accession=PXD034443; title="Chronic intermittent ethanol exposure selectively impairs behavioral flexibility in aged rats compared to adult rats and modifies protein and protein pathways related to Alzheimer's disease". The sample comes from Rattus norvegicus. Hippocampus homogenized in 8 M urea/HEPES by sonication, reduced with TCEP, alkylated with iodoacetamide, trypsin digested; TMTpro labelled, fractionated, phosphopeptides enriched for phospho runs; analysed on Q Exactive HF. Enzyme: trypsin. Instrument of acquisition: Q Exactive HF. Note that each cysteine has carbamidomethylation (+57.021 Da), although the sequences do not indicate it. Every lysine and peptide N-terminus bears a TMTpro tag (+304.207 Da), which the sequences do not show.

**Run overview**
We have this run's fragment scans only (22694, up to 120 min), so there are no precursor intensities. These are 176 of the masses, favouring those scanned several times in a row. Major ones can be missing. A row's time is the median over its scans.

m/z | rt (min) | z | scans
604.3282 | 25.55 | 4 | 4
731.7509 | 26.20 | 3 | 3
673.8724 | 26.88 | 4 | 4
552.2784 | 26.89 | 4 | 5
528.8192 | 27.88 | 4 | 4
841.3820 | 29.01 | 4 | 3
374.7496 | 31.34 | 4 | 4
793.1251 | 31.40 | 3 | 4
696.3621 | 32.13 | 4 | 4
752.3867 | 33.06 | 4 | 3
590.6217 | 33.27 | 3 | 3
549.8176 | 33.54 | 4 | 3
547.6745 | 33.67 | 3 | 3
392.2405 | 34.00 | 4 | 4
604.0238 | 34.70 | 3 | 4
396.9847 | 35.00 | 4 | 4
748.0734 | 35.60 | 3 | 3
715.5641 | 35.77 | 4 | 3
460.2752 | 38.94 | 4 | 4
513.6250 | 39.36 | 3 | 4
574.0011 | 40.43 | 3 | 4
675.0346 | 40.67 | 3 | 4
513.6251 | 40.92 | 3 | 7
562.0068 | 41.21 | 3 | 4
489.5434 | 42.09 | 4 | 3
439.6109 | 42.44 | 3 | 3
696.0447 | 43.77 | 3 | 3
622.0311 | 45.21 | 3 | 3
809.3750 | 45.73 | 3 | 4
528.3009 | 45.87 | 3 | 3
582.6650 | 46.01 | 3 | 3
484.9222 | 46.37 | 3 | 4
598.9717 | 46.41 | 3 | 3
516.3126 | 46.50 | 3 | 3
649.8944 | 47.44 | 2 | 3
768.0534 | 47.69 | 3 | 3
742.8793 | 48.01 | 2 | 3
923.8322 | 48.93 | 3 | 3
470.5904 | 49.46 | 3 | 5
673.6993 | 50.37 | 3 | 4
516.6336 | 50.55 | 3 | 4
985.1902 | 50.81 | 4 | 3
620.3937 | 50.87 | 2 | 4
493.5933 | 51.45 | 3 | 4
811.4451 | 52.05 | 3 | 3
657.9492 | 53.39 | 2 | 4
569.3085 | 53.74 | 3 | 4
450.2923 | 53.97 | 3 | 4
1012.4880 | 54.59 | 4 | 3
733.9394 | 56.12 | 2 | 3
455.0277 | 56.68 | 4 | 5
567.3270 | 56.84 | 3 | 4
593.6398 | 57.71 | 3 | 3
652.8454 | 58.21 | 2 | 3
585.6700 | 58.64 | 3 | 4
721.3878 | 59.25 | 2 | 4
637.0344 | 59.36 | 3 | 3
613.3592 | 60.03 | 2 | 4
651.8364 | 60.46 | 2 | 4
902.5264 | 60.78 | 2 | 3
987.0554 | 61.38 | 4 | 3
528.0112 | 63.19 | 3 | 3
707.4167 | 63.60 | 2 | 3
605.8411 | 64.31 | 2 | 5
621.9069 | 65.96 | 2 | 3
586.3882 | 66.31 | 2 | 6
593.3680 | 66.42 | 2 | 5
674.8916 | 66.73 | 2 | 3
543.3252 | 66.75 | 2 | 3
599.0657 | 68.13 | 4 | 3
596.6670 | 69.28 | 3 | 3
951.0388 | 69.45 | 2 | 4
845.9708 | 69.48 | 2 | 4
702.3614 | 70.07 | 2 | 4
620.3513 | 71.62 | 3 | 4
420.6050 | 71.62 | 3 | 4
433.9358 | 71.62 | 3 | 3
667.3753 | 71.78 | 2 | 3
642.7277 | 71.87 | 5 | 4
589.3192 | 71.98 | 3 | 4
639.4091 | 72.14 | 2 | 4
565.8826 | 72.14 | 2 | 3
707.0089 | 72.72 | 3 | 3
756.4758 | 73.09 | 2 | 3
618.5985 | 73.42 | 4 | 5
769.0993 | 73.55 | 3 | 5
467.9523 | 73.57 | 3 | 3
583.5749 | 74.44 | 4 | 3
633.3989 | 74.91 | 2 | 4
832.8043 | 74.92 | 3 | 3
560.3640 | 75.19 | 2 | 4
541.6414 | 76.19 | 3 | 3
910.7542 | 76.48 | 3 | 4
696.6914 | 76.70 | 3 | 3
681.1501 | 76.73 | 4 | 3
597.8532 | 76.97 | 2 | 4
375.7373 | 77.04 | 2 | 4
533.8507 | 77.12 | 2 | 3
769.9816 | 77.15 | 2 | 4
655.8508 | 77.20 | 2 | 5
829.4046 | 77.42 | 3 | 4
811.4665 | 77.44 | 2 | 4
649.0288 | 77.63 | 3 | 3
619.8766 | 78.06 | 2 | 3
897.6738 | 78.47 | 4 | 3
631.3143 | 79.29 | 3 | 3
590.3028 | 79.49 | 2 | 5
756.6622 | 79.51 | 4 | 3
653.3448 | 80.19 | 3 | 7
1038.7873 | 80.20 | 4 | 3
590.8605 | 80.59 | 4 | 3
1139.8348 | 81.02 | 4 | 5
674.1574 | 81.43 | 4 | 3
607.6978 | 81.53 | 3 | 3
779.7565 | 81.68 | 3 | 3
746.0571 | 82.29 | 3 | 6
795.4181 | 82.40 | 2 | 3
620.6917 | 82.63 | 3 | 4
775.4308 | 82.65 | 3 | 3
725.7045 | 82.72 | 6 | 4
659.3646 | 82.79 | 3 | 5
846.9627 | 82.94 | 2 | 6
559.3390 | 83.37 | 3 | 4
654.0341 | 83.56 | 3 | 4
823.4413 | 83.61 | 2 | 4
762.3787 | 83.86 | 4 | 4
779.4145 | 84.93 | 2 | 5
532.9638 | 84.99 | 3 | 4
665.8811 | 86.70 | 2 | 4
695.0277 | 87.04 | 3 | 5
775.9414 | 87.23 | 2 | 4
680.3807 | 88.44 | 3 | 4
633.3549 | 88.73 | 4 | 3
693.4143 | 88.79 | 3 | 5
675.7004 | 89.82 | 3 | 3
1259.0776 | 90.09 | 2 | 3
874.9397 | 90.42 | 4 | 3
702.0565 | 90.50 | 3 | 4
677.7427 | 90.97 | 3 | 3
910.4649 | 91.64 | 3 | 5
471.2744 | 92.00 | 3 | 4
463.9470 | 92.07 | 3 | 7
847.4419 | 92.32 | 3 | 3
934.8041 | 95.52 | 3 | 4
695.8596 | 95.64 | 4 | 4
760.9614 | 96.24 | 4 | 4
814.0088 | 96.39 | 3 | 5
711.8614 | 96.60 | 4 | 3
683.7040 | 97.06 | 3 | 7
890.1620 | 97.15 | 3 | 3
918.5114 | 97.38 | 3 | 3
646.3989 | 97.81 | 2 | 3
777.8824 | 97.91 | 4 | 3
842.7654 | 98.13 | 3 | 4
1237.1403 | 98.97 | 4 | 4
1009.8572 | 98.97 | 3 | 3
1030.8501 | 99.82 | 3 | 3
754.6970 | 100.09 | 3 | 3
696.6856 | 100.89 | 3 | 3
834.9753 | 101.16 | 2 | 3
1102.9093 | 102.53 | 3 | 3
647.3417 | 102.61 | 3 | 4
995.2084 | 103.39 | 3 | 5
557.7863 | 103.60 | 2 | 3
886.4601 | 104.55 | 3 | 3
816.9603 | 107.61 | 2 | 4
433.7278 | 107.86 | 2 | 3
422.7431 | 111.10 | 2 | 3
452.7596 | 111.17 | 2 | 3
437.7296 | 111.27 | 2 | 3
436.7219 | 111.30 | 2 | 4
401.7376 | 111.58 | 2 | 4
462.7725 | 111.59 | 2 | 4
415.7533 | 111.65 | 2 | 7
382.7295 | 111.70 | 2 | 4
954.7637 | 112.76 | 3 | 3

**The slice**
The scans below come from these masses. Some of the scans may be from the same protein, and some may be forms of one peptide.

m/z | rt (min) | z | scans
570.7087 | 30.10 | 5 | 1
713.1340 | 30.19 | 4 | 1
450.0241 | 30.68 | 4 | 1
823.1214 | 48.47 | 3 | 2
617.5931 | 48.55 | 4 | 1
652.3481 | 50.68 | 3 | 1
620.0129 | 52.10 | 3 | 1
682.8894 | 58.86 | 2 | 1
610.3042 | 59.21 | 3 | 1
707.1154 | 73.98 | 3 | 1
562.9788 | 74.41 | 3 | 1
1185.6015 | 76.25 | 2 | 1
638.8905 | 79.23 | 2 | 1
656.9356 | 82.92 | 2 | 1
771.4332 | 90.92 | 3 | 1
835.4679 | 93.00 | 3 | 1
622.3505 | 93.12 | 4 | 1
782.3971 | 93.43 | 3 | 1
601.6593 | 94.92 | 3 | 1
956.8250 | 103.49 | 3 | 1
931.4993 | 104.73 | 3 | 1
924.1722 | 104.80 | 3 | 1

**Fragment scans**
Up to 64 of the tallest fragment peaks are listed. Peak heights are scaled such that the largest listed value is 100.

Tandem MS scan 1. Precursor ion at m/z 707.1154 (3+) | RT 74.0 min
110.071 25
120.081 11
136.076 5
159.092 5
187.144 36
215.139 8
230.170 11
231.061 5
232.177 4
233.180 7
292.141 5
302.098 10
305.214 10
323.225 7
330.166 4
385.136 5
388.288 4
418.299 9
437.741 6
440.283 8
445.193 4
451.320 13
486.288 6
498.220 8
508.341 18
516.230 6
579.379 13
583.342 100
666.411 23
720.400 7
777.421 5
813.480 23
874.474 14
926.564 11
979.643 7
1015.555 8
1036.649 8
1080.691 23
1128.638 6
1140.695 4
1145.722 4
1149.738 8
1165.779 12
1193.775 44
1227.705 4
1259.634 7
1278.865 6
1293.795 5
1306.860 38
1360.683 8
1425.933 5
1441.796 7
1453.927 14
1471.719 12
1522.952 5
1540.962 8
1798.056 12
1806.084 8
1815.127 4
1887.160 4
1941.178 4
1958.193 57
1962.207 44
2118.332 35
Peaks accounted for: 451.320 y1 +K, 508.341 y2 +G, 579.379 y3 +A, 666.411 y4 +S, 813.480 y5 +F, 926.564 y6 +L, 1140.695 y8 +TL, 418.299 b1 +L, 979.643 b3 +KE, 1080.691 b4 +T, 1193.775 b5 +L, 1306.860 b6 +L, 1453.927 b7 +F, 1540.962 b8 +S, 1522.952 b8-H2O, 1165.779 a5, 1278.865 a6, 1425.933 a7, 120.081 imm. F, 305.214 tag ion
Call: LKETLLFSAGK
Match confidence: 99%

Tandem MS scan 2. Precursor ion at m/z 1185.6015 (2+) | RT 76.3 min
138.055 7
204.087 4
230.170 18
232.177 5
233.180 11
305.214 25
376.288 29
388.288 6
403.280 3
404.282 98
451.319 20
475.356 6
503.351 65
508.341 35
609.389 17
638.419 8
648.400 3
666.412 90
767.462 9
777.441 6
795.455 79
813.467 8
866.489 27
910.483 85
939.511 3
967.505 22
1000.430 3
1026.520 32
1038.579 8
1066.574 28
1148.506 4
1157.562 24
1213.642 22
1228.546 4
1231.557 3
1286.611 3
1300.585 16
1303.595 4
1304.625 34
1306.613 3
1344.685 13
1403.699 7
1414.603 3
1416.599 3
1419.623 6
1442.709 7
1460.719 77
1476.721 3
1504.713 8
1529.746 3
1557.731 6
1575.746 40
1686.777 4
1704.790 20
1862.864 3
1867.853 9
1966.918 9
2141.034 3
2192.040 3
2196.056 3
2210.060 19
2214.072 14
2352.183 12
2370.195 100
Peaks accounted for: 451.319 y1 +K, 508.341 y2 +G, 609.389 y3 +T, 866.489 y6 +AEG, 1026.520 y7 +C, 1157.562 y8 +M, 1304.625 y9 +F, 1403.699 y10 +V, 1460.719 y11 +G, 1867.853 y14 +YEN(+0.98), 1966.918 y15 +V, 404.282 b1 +V, 503.351 b2 +V, 666.412 b3 +Y, 795.455 b4 +E, 910.483 b5 +N(+0.98), 967.505 b6 +G, 1066.574 b7 +V, 1213.642 b8 +F, 1344.685 b9 +M, 1504.713 b10 +C, 1575.746 b11 +A, 1704.790 b12 +E, 1862.864 b14 +GT, 1286.611 y9-H2O, 1442.709 y11-H2O, 648.400 b3-H2O, 777.441 b4-H2O, 1557.731 b11-H2O, 1686.777 b12-H2O, 376.288 a1, 475.356 a2, 638.419 a3, 767.462 a4, 939.511 a6, 1038.579 a7, 1476.721 a10, 2370.195 prec, 305.214 tag ion
Call: VVYEN(+0.98)GVFMCAEGTGK
Match confidence: 99%

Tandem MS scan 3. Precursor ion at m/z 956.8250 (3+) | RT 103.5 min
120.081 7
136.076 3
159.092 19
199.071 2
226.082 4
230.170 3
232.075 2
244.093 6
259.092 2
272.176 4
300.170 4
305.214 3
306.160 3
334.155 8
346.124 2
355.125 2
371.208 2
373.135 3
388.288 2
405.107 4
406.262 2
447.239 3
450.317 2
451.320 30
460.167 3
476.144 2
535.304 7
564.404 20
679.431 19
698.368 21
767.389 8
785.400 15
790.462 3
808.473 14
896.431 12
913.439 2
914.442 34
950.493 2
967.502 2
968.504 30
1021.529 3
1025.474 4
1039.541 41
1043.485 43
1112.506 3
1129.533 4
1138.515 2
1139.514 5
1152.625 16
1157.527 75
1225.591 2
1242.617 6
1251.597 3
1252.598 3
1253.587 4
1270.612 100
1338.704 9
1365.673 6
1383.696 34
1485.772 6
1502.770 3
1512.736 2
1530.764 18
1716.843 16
Peaks accounted for: 451.320 y1 +K, 564.404 y2 +L, 679.431 y3 +D, 808.473 y4 +E, 968.504 y5 +C, 1039.541 y6 +A, 1152.625 y7 +L, 1338.704 y8 +W, 1485.772 y9 +F, 406.262 b1 +T, 535.304 b2 +E, 698.368 b3 +Y, 785.400 b4 +S, 914.442 b5 +E, 1043.485 b6 +E, 1157.527 b7 +N, 1270.612 b8 +L, 1383.696 b9 +L, 1530.764 b10 +F, 1716.843 b11 +W, 790.462 y4-H2O, 950.493 y5-H2O, 1021.529 y6-H2O, 767.389 b4-H2O, 896.431 b5-H2O, 1025.474 b6-H2O, 1139.514 b7-H2O, 1252.598 b8-H2O, 1253.587 b8-NH3, 1365.673 b9-H2O, 1129.533 a7, 1242.617 a8, 1502.770 a10, 226.082 internal EN-H2O, 232.075 internal AC, 244.093 internal EN, 259.092 internal EE, 272.176 internal WL-CO, 300.170 internal WL, 306.160 internal FW-CO, 334.155 internal FW, 346.124 internal SEE, 355.125 internal EEN-H2O, 371.208 internal WLA, 373.135 internal EEN, 405.107 internal CED, 447.239 internal LFW, 460.167 internal SEEN, 476.144 internal ACED, 120.081 imm. F, 136.076 imm. Y, 159.092 imm. W, 305.214 tag ion
Call: TEYSEENLLFWLACEDLK
Match confidence: 99%

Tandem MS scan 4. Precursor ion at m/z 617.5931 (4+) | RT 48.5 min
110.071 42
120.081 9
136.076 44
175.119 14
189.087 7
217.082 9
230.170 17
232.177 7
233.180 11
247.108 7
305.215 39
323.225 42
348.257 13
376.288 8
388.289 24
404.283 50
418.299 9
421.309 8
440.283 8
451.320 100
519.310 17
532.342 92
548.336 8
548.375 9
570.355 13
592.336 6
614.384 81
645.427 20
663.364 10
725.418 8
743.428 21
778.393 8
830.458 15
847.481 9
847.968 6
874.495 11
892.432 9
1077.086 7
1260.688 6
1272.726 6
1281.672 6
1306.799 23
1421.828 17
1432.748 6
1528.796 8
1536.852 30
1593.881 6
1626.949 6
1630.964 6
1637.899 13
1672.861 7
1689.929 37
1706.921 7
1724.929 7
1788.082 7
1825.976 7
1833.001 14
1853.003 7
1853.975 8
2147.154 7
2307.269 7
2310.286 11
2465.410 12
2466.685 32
Peaks accounted for: 451.320 y1 +K, 614.384 y2 +Y, 743.428 y3 +E, 830.458 y4 +S, 404.283 b1 +V, 532.342 b2 +Q, 645.427 b3 +I, 874.495 b5 +ND, 1306.799 b6 +K, 1421.828 b7 +D, 1536.852 b8 +D, 1637.899 b9 +T, 1724.929 b10 +S, 1853.975 b11 +E, 725.418 y3-H2O, 1706.921 b10-H2O, 376.288 a1, 1825.976 a11, 189.087 internal TS, 217.082 internal DT, 548.336 internal DK, 663.364 internal DKD, 778.393 internal DKDD, 136.076 imm. Y, 305.215 tag ion
Call: VQINDKDDTSEYK
Match confidence: 99%

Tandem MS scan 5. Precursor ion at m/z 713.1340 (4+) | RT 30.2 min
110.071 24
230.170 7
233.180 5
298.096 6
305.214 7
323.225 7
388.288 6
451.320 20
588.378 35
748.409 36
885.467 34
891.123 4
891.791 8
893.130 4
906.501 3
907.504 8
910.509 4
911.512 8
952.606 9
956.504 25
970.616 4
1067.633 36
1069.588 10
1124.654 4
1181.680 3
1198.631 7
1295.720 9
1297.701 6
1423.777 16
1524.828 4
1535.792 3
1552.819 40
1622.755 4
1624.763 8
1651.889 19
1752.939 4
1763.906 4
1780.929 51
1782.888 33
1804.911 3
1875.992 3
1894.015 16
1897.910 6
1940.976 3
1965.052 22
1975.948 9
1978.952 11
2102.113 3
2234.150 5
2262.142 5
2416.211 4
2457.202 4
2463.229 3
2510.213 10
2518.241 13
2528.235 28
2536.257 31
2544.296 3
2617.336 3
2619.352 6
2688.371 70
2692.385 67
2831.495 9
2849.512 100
Peaks accounted for: 451.320 y1 +K, 588.378 y2 +H, 748.409 y3 +C, 885.467 y4 +H, 956.504 y5 +A, 1069.588 y6 +I, 1198.631 y7 +E, 1297.701 y8 +V, 1782.888 y13, 1897.910 y14 +N(+0.98), 952.606 b3 +TNK, 1067.633 b4 +N(+0.98), 1124.654 b5 +G, 1181.680 b6 +G, 1295.720 b7 +N, 1423.777 b8 +Q, 1552.819 b9 +E, 1651.889 b10 +V, 1780.929 b11 +E, 1894.015 b12 +I, 1965.052 b13 +A, 2102.113 b14 +H, 2262.142 b15 +C, 1535.792 b9-NH3, 1763.906 b11-NH3, 1875.992 b12-H2O, 1524.828 a9, 1752.939 a11, 2234.150 a15, 2849.512 prec, 298.096 internal HC, 110.071 imm. H, 305.214 tag ion
Call: TNKN(+0.98)GGNQEVEIAHCHK
Match confidence: 99%

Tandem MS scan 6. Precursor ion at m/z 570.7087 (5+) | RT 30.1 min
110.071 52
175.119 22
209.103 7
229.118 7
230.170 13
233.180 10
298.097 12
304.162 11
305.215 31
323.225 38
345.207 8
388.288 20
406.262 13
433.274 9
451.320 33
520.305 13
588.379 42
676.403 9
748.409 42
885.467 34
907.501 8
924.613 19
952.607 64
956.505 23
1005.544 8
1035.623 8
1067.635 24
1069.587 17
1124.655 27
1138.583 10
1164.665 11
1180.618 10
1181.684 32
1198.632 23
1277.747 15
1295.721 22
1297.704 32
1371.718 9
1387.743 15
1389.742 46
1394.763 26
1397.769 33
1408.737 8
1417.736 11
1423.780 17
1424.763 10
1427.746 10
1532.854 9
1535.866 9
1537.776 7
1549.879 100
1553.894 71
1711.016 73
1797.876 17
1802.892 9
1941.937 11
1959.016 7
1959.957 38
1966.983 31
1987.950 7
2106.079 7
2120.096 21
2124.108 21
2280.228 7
Same neutral mass as scan 5, at another charge and at about the same time. Shared peaks include that scan's y1, y2, y3, y4, y5, y6, y7 and y8.
Peaks accounted for: 451.320 y1 +K, 588.379 y2 +H, 748.409 y3 +C, 885.467 y4 +H, 956.505 y5 +A, 1069.587 y6 +I, 1198.632 y7 +E, 1297.704 y8 +V, 406.262 b1 +T, 520.305 b2 +N, 952.607 b3 +K, 1067.635 b4 +N(+0.98), 1124.655 b5 +G, 1181.684 b6 +G, 1295.721 b7 +N, 1423.780 b8 +Q, 1180.618 y7-H2O, 1408.737 y9-H2O, 1537.776 y10-NH3, 924.613 a3, 209.103 internal AH, 229.118 internal EV, 298.097 internal HC, 110.071 imm. H, 305.215 tag ion
Call: TNKN(+0.98)GGNQEVEIAHCHK
Match confidence: 98%

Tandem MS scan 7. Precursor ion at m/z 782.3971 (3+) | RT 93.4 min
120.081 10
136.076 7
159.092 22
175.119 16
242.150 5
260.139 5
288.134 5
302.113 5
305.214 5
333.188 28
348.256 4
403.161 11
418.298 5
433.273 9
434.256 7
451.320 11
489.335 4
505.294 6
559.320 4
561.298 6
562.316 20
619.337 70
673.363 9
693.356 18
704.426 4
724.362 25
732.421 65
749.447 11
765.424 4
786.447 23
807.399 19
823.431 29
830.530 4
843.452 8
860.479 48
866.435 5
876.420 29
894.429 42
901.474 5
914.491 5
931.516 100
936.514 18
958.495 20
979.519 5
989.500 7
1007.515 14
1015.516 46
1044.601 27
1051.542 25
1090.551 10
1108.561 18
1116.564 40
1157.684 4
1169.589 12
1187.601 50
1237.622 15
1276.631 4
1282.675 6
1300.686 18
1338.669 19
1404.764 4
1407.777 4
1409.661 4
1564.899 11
Peaks accounted for: 175.119 y1 +R, 333.188 y3 +GT, 561.298 y5 +LD, 724.362 y6 +Y, 823.431 y7 +V, 936.514 y8 +I, 1051.542 y9 +D, 1237.622 y10 +W, 1338.669 y11 +T, 433.273 b1 +Q, 562.316 b2 +E, 693.356 b3 +M, 807.399 b4 +N, 894.429 b5 +S, 1007.515 b6 +I, 1108.561 b7 +T, 1409.661 b9 +WD, 876.420 b5-H2O, 989.500 b6-H2O, 1090.551 b7-H2O, 1276.631 b8-H2O, 866.435 a5, 979.519 a6, 403.161 internal TWD, 136.076 imm. Y, 159.092 imm. W, 305.214 tag ion
Call: QEMNSITWDIVYLDGTR
Match confidence: 99%
Likely co-fragmented peptide: EANLQALIATGGDINAAIER [z=3] - 505.294 b2, 559.320 y5, 619.337 b3, 673.363 y6, 732.421 b4, 786.447 y7, 860.479 b5, 901.474 y8, 931.516 b6, 958.495 y9, 1015.516 y10, 1044.601 b7, 1116.564 y11, 1157.684 b8, 1187.601 y12, 1300.686 y13

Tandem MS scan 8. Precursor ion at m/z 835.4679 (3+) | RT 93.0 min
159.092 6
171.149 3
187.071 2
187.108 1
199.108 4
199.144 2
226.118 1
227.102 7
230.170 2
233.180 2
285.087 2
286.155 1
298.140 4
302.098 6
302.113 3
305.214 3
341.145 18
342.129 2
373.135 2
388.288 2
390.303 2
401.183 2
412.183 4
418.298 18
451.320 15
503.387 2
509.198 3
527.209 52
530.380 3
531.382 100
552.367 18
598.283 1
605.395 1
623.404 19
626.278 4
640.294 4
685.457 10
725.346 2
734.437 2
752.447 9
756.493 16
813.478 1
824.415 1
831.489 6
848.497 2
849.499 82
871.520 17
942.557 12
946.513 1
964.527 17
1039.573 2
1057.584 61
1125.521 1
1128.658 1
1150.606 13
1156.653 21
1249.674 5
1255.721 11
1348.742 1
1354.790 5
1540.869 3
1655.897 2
Peaks accounted for: 451.320 y1 +K, 552.367 y2 +T, 623.404 y3 +A, 752.447 y4 +E, 849.499 y5 +P, 964.527 y6 +D, 1150.606 y7 +W, 1249.674 y8 +V, 1348.742 y9 +V, 418.298 b1 +I, 531.382 b2 +I, 685.457 b4 +PG, 756.493 b5 +A, 871.520 b6 +D, 942.557 b7 +A, 1057.584 b8 +D, 1156.653 b9 +V, 1255.721 b10 +V, 1354.790 b11 +V, 1540.869 b12 +W, 1655.897 b13 +D, 605.395 y3-H2O, 734.437 y4-H2O, 831.489 y5-H2O, 946.513 y6-H2O, 1039.573 b8-H2O, 390.303 a1, 503.387 a2, 1128.658 a9, 171.149 internal VV-CO, 187.071 internal AD, 199.108 internal PE-CO, 199.144 internal VV, 226.118 internal PGA, 227.102 internal PE, 286.155 internal VW, 298.140 internal PEA, 302.098 internal DAD, 302.113 internal WD, 341.145 internal PGAD, 342.129 internal DPE, 373.135 internal ADAD, 401.183 internal VWD, 412.183 internal PGADA, 527.209 internal PGADAD, 159.092 imm. W, 305.214 tag ion
Call: IIPGADADVVVWDPEATK
Match confidence: 99%

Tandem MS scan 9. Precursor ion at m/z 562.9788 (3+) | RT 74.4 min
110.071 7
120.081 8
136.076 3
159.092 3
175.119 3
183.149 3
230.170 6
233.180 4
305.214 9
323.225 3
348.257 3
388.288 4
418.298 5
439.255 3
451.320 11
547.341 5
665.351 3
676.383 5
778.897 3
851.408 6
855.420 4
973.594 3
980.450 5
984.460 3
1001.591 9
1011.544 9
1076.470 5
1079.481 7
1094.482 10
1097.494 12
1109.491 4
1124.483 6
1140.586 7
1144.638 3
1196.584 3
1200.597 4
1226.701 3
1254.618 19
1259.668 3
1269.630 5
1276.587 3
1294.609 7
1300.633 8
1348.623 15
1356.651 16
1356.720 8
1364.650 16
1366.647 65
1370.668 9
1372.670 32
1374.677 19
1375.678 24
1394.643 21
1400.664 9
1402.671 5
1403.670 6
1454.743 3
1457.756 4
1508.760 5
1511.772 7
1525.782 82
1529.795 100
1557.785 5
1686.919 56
Peaks accounted for: 451.320 y1 +K, 1011.544 y5, 1140.586 y6 +E, 1269.630 y7 +E, 418.298 b1 +I, 547.341 b2 +E, 676.383 b3 +E, 1686.919 prec, 120.081 imm. F, 136.076 imm. Y, 305.214 tag ion
Call: IEEFVYEK and a sodium ion in place of a proton (+21.982 Da), position not fixed by the fragments
Match confidence: 30%
Other contenders: anything else - 70%

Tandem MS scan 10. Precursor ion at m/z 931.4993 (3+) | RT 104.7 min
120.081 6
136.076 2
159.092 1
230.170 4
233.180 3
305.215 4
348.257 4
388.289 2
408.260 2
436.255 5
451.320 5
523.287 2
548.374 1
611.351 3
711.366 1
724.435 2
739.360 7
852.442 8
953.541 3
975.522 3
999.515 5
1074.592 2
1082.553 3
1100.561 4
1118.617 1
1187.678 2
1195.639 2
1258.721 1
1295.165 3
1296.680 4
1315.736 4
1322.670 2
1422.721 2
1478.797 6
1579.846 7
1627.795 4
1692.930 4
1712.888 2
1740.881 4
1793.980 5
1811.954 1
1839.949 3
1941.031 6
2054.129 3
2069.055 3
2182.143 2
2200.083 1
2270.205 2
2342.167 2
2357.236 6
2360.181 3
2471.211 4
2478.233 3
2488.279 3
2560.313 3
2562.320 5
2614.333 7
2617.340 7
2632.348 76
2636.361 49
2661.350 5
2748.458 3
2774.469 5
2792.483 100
Peaks accounted for: no ion series assigned
Call: none found

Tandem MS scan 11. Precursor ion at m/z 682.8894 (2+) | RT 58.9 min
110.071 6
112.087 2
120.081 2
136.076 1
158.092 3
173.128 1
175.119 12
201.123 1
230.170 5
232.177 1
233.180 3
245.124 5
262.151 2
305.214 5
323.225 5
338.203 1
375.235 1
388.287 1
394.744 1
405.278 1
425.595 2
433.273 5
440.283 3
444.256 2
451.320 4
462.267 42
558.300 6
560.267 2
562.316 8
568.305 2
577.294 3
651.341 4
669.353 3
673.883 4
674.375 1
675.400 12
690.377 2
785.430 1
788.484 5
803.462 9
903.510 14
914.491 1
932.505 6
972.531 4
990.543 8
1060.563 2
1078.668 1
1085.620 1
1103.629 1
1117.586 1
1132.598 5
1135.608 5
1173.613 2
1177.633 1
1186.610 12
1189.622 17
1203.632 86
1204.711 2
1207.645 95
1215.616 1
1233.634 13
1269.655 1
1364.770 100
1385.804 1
Peaks accounted for: 175.119 y1 +R, 262.151 y2 +S, 375.235 y3 +I, 462.267 y4 +S, 577.294 y5 +D, 690.377 y6 +I, 803.462 y7 +L, 932.505 y8 +E, 433.273 b1 +Q, 562.316 b2 +E, 675.400 b3 +L, 788.484 b4 +I, 903.510 b5 +D, 990.543 b6 +S, 1103.629 b7 +I, 158.092 y1-NH3, 245.124 y2-NH3, 444.256 y4-H2O, 560.267 y5-NH3, 914.491 y8-H2O, 972.531 b6-H2O, 1085.620 b7-H2O, 405.278 a1, 673.883 prec-H2O++, 674.375 prec-NH3++, 1364.770 prec, 112.087 imm. R-NH3, 305.214 tag ion
Call: QELIDSISR
Match confidence: 99%

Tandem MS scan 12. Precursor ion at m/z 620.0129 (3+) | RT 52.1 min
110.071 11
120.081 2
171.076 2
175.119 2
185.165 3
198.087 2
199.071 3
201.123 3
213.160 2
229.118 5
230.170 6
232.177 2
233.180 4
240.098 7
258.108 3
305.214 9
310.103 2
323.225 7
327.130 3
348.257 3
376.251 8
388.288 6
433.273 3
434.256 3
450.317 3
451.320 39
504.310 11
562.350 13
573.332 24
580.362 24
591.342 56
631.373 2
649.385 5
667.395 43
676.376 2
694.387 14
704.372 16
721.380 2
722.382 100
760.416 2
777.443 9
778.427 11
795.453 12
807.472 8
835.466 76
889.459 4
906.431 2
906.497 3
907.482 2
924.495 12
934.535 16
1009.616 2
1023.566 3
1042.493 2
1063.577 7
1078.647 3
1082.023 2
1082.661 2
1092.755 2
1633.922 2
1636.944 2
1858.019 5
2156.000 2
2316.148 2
Peaks accounted for: 451.320 y1 +K, 580.362 y2 +E, 667.395 y3 +S, 795.453 y4 +Q, 924.495 y5 +E, 1023.566 y6 +V, 376.251 b1 +A, 504.310 b2 +Q, 591.342 b3 +S, 722.382 b4 +M, 835.466 b5 +L, 934.535 b6 +V, 1063.577 b7 +E, 562.350 y2-H2O, 649.385 y3-H2O, 777.443 y4-H2O, 778.427 y4-NH3, 573.332 b3-H2O, 704.372 b4-H2O, 348.257 a1, 694.387 a4, 807.472 a5, 1858.019 prec, 185.165 internal LV-CO, 201.123 internal VE-CO, 213.160 internal LV, 229.118 internal VE, 240.098 internal EQ-H2O, 258.108 internal EQ, 305.214 tag ion
Call: AQSMLVEQSEK
Match confidence: 99%

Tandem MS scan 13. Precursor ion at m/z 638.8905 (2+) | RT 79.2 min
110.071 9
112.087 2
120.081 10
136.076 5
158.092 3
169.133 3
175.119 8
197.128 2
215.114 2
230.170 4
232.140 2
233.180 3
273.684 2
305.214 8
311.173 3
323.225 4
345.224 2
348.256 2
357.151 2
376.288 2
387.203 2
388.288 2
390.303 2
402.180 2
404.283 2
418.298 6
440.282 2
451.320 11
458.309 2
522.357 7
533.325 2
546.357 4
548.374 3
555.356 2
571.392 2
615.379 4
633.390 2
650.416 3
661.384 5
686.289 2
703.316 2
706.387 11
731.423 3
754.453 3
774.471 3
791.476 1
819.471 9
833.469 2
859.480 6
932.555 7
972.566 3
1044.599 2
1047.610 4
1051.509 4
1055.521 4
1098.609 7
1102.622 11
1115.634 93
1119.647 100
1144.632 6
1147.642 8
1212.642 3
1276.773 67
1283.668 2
Peaks accounted for: 175.119 y1 +R, 232.140 y2 +G, 345.224 y3 +L, 458.309 y4 +L, 571.392 y5 +L, 731.423 y6 +C, 859.480 y7 +Q, 418.298 b1 +L, 546.357 b2 +Q, 706.387 b3 +C, 819.471 b4 +L, 932.555 b5 +L, 158.092 y1-NH3, 215.114 y2-NH3, 390.303 a1, 791.476 a4, 1276.773 prec, 112.087 imm. R-NH3, 305.214 tag ion
Call: LQCLLLGR
Match confidence: 90%

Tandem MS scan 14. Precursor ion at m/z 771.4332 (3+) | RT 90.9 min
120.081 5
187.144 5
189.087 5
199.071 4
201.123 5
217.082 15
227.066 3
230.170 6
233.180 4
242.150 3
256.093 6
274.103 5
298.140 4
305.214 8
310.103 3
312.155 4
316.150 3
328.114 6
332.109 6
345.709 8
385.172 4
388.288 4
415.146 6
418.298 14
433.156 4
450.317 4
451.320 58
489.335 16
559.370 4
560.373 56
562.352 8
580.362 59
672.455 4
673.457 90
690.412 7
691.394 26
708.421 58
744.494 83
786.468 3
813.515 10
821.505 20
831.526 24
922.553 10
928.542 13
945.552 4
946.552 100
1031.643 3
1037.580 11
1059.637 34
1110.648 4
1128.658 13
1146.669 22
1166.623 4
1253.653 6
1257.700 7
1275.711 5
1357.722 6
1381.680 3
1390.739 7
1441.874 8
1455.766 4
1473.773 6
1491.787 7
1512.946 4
Peaks accounted for: 451.320 y1 +K, 580.362 y2 +E, 708.421 y3 +Q, 821.505 y4 +L, 922.553 y5 +T, 1037.580 y6 +D, 1166.623 y7 +E, 1253.653 y8 +S, 418.298 b1 +L, 489.335 b2 +A, 560.373 b3 +A, 673.457 b4 +L, 744.494 b5 +A, 831.526 b6 +S, 946.552 b7 +D, 1059.637 b8 +L, 1146.669 b9 +S, 1275.711 b10 +E, 1390.739 b11 +D, 1491.787 b12 +T, 562.352 y2-H2O, 690.412 y3-H2O, 691.394 y3-NH3, 345.709 y3-H2O++, 813.515 b6-H2O, 928.542 b7-H2O, 1128.658 b9-H2O, 1257.700 b10-H2O, 1473.773 b12-H2O, 1031.643 a8, 189.087 internal SE-CO, 199.071 internal SE-H2O, 201.123 internal LS, 217.082 internal SE, 242.150 internal LQ, 256.093 internal ASD-H2O, 274.103 internal ASD, 298.140 internal SDL-H2O, 316.150 internal SDL, 332.109 internal SED, 433.156 internal SEDT, 305.214 tag ion
Call: LAALASDLSEDTLQEK
Match confidence: 99%

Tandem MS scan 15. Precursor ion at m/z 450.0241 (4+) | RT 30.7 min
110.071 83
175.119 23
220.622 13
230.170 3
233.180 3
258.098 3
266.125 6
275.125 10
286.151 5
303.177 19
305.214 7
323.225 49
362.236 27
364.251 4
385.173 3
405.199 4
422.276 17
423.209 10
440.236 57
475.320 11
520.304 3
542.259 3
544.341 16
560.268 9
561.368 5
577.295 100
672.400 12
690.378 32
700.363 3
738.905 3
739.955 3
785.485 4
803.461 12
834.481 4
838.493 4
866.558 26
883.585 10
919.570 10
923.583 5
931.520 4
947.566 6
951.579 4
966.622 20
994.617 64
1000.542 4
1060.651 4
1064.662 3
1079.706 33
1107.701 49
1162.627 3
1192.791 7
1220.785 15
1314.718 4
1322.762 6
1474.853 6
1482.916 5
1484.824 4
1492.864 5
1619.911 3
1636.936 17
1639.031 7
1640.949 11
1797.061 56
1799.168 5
Against scan 11, the neutral mass is about 432.30 Da heavier. Recurring here: scan 11's y1, y5, y6 and y7. Moved by the same mass: that scan's b2 to 994.617 (b3 here), b3 to 1107.701 (b4 here), b4 to 1220.785 (b5 here).
Peaks accounted for: 175.119 y1 +R, 577.295 y5, 690.378 y6 +I, 803.461 y7 +L, 994.617 b3 +KQE, 1107.701 b4 +L, 1220.785 b5 +I, 560.268 y5-NH3, 966.622 a3, 1079.706 a4, 1192.791 a5, 1797.061 prec, 305.214 tag ion
Call: KQELIDSISR
Match confidence: 85%
Other contenders: anything else - 15%

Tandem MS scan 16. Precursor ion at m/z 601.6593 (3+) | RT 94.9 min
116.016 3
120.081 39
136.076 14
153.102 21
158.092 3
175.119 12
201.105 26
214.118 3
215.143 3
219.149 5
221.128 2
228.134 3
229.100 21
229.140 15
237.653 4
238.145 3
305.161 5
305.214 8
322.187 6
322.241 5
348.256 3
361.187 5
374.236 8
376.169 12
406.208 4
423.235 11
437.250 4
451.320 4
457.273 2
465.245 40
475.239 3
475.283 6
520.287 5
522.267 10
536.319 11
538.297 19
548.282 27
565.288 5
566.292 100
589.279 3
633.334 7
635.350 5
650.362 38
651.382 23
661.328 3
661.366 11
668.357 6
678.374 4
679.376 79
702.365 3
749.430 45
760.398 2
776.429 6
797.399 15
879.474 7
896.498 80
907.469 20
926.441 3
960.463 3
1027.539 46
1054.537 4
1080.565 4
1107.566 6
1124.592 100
Peaks accounted for: 175.119 y1 +R, 322.187 y2 +F, 423.235 y3 +T, 536.319 y4 +L, 650.362 y5 +N, 749.430 y6 +V, 896.498 y7 +F, 1027.539 y8 +M, 1124.592 y9 +P, 465.245 b1 +C, 566.292 b2 +T, 679.376 b3 +L, 776.429 b4 +P, 907.469 b5 +M, 1054.537 b6 +F, 158.092 y1-NH3, 305.161 y2-NH3, 406.208 y3-NH3, 633.334 y5-NH3, 879.474 y7-NH3, 1107.566 y9-NH3, 548.282 b2-H2O, 661.366 b3-H2O, 437.250 a1, 538.297 a2, 651.382 a3, 201.105 internal PM-CO, 214.118 internal VN, 228.134 internal NL, 229.100 internal PM, 361.187 internal FVN, 376.169 internal PMF, 475.239 internal PMFV, 589.279 internal PMFVN, 702.365 internal PMFVNL, 120.081 imm. F, 305.214 tag ion
Call: CTLPMFVNLTFR
Match confidence: 99%

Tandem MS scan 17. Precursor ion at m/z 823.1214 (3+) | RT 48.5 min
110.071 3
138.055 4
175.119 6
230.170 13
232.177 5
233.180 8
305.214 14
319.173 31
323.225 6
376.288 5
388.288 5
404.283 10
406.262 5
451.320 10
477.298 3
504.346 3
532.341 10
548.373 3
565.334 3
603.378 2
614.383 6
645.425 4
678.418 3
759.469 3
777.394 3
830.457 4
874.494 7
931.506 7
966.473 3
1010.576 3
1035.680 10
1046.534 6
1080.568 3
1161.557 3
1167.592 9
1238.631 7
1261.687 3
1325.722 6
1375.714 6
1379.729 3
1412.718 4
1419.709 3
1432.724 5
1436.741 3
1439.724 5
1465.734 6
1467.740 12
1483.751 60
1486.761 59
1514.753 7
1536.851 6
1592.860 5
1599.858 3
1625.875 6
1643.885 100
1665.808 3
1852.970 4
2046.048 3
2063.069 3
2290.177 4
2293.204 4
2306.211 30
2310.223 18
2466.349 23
Same neutral mass as scan 4, in a different charge state and at about the same time. Recurring here: that scan's b1, b2, b3, b5, b8, y1, y2 and y4.
Peaks accounted for: 451.320 y1 +K, 614.383 y2 +Y, 830.457 y4 +SE, 931.506 y5 +T, 1046.534 y6 +D, 1161.557 y7 +D, 404.283 b1 +V, 532.341 b2 +Q, 645.425 b3 +I, 759.469 b4 +N, 874.494 b5 +D, 1536.851 b8 +KDD, 2046.048 y12-H2O, 376.288 a1, 504.346 a2, 305.214 tag ion
Call: VQINDKDDTSEYK
Match confidence: 90%

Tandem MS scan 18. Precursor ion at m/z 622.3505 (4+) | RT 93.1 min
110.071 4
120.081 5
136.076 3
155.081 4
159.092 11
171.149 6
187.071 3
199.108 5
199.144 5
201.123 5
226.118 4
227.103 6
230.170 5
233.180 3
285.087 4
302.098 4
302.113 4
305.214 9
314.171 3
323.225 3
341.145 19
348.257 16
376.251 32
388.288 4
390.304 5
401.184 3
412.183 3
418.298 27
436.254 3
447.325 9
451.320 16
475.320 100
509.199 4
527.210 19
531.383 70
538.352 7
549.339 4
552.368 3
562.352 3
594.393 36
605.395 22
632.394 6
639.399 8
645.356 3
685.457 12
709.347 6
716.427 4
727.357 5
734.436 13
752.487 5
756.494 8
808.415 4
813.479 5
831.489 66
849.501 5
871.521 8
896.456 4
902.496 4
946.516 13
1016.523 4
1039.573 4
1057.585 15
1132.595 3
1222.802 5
Peaks accounted for: no ion series assigned
Call: unassigned

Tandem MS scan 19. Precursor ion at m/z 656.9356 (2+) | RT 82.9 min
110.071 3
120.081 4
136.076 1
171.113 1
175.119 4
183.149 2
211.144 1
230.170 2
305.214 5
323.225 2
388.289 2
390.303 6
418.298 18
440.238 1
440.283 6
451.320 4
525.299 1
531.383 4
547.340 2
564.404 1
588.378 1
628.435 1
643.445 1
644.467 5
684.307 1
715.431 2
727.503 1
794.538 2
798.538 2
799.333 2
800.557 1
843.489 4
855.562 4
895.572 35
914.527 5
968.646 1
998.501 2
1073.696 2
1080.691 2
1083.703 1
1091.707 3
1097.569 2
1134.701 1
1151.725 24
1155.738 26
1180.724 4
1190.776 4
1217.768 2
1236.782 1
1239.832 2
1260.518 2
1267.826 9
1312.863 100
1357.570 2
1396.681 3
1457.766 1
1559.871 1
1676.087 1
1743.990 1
Peaks accounted for: 175.119 y1 +R, 895.572 y9, 418.298 b1 +I, 628.435 b3 +PI, 727.503 b4 +V, 798.538 b5 +A, 855.562 b6 +G, 968.646 b7 +I, 390.303 a1, 1312.863 prec, 305.214 tag ion
Call: IPIVAGIVAR
Match confidence: 99%

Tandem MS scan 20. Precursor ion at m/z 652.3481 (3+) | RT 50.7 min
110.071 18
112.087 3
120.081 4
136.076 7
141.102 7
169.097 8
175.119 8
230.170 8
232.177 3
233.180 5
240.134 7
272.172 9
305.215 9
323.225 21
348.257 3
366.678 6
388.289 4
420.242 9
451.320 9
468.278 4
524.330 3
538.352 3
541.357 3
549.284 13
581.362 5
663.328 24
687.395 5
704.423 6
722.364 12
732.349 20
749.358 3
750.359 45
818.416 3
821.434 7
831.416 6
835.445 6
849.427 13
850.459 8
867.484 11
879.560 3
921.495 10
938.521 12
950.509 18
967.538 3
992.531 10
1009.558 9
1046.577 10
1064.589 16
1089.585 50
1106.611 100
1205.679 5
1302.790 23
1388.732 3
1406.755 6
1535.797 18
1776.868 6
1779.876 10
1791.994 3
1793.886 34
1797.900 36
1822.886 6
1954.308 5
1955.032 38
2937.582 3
Peaks accounted for: 175.119 y1 +R, 272.172 y2 +P, 541.357 y4 +LR, 704.423 y5 +Y, 867.484 y6 +Y, 938.521 y7 +A, 1009.558 y8 +A, 1106.611 y9 +P, 1205.679 y10 +V, 1406.755 y12 +NS, 1535.797 y13 +E, 420.242 b1 +D, 549.284 b2 +E, 663.328 b3 +N, 750.359 b4 +S, 849.427 b5 +V, 524.330 y4-NH3, 687.395 y5-NH3, 850.459 y6-NH3, 921.495 y7-NH3, 992.531 y8-NH3, 1089.585 y9-NH3, 1388.732 y12-H2O, 732.349 b4-H2O, 831.416 b5-H2O, 722.364 a4, 821.434 a5, 1955.032 prec, 141.102 internal PA-CO, 169.097 internal PA, 240.134 internal PAA, 112.087 imm. R-NH3, 136.076 imm. Y, 305.215 tag ion
Call: DENSVPAAYYLRPR
Match confidence: 99%

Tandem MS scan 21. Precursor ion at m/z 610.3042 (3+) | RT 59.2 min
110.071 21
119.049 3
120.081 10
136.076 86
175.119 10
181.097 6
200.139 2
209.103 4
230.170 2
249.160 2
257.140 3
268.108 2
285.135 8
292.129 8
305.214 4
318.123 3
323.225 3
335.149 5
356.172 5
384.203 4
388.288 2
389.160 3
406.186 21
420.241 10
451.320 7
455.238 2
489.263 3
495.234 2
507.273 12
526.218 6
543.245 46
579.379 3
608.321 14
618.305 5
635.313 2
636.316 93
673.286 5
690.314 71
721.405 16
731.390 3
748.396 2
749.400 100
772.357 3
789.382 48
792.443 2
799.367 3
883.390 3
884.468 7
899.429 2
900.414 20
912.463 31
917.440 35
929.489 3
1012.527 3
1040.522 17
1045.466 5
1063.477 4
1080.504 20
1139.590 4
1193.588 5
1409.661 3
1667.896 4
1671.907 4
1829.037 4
Peaks accounted for: 175.119 y1 +R, 335.149 y2 +C, 406.186 y3 +A, 543.245 y4 +H, 690.314 y5 +F, 789.382 y6 +V, 917.440 y7 +Q, 1080.504 y8 +Y, 1193.588 y9 +L, 1409.661 y11 +SE, 420.241 b1 +D, 507.273 b2 +S, 636.316 b3 +E, 749.400 b4 +L, 912.463 b5 +Y, 1040.522 b6 +Q, 1139.590 b7 +V, 318.123 y2-NH3, 389.160 y3-NH3, 526.218 y4-NH3, 673.286 y5-NH3, 772.357 y6-NH3, 900.414 y7-NH3, 1063.477 y8-NH3, 489.263 b2-H2O, 618.305 b3-H2O, 731.390 b4-H2O, 608.321 a3, 721.405 a4, 884.468 a5, 1012.527 a6, 209.103 internal HA, 257.140 internal FH-CO, 285.135 internal FH, 292.129 internal YQ, 356.172 internal FHA, 384.203 internal VFH, 455.238 internal VFHA, 110.071 imm. H, 120.081 imm. F, 136.076 imm. Y, 305.214 tag ion
Call: DSELYQVFHACR
Match confidence: 99%

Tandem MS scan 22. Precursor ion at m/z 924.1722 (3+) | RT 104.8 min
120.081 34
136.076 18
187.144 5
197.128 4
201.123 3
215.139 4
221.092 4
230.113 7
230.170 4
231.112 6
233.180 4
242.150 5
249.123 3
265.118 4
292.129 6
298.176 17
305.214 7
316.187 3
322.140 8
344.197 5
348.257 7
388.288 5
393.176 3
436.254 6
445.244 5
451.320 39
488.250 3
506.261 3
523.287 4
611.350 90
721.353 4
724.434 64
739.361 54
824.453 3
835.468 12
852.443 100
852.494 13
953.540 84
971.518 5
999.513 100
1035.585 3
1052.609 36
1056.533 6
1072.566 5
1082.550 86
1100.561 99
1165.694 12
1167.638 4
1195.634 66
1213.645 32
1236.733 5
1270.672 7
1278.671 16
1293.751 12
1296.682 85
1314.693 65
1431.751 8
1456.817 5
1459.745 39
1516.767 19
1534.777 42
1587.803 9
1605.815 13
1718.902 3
Peaks accounted for: 451.320 y1 +K, 611.350 y2 +C, 724.434 y3 +L, 852.494 y4 +Q, 953.540 y5 +T, 1052.609 y6 +V, 1165.694 y7 +L, 1236.733 y8 +A, 1293.751 y9 +G, 1456.817 y10 +Y, 436.254 b1 +M, 523.287 b2 +S, 739.361 b4 +SE, 852.443 b5 +L, 999.513 b6 +F, 1100.561 b7 +T, 1213.645 b8 +L, 1314.693 b9 +T, 1534.777 b11 +YG, 1605.815 b12 +A, 1718.902 b13 +L, 835.468 y4-NH3, 1035.585 y6-NH3, 721.353 b4-H2O, 1082.550 b7-H2O, 1195.634 b8-H2O, 1296.682 b9-H2O, 1459.745 b10-H2O, 1516.767 b11-H2O, 1587.803 b12-H2O, 824.453 a5, 971.518 a6, 1072.566 a7, 187.144 internal TL-CO, 197.128 internal TL-H2O, 201.123 internal VT, 215.139 internal TL, 221.092 internal YG, 230.113 internal TQ, 231.112 internal FT-H2O, 242.150 internal QL, 249.123 internal FT, 265.118 internal TY, 292.129 internal YGA, 298.176 internal TLT-H2O, 316.187 internal TLT, 322.140 internal TYG, 393.176 internal TYGA, 120.081 imm. F, 136.076 imm. Y, 305.214 tag ion
Call: MSSELFTLTYGALVTQLCK
Match confidence: 99%

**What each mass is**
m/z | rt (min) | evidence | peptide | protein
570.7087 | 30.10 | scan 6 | TNKN(+0.98)GGNQEVEIAHCHK | Prkar2a
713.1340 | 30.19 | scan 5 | TNKN(+0.98)GGNQEVEIAHCHK | Prkar2a
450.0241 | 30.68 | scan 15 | KQELIDSISR | Shroom2
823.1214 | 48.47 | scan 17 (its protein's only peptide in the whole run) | VQINDKDDTSEYK | Sos1 (rests on one peptide)
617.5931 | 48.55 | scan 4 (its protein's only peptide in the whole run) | VQINDKDDTSEYK | Sos1 (rests on one peptide)
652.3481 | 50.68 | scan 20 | DENSVPAAYYLRPR | Nwd2
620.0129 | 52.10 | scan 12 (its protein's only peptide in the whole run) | AQSMLVEQSEK | Dstyk (rests on one peptide)
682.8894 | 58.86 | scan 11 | QELIDSISR | Shroom2
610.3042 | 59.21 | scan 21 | DSELYQVFHACR | Dpysl5
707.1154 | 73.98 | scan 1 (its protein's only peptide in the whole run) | LKETLLFSAGK | Slitrk3 (rests on one peptide)
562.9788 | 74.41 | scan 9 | IEEFVYEK with a sodium ion in place of a proton (+21.982 Da); the site is not settled (only a guess) | Sh3glb1, if the peptide is right
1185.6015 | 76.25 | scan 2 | VVYEN(+0.98)GVFMCAEGTGK | Dpysl5
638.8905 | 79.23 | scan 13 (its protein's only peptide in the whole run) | LQCLLLGR | Lrrc8b (rests on one peptide)
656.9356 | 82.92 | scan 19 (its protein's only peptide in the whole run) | IPIVAGIVAR | Slc25a40 (rests on one peptide)
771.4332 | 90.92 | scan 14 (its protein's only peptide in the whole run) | LAALASDLSEDTLQEK | Nup133 (rests on one peptide)
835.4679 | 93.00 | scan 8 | IIPGADADVVVWDPEATK | Dpysl5
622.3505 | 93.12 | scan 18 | unknown | -
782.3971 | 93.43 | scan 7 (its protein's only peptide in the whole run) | QEMNSITWDIVYLDGTR | Nmrk1 (rests on one peptide)
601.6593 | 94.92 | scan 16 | CTLPMFVNLTFR | Nwd2
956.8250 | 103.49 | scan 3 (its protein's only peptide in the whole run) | TEYSEENLLFWLACEDLK | Rgs17 (rests on one peptide)
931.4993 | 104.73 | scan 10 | unknown | -
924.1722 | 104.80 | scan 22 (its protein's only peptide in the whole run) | MSSELFTLTYGALVTQLCK | Trappc3 (rests on one peptide)

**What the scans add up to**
- Scans 2, 8 and 21: 3 peptides of Dihydropyrimidinase-related protein 5 (Dpysl5, Q9JHU0). These scans cover residues 171-182, 394-411 and 445-460 of its 564 residues.
- Scans 11 and 15: 2 peptides of Protein Shroom2 (Shroom2, Q7TP36). These scans cover residues 1244-1253 of its 1423 residues.
- Scans 16 and 20: 2 peptides of NACHT and WD repeat domain containing 2 (Nwd2, A0A0G2JZT1). These scans cover residues 176-189 and 619-630 of its 1754 residues.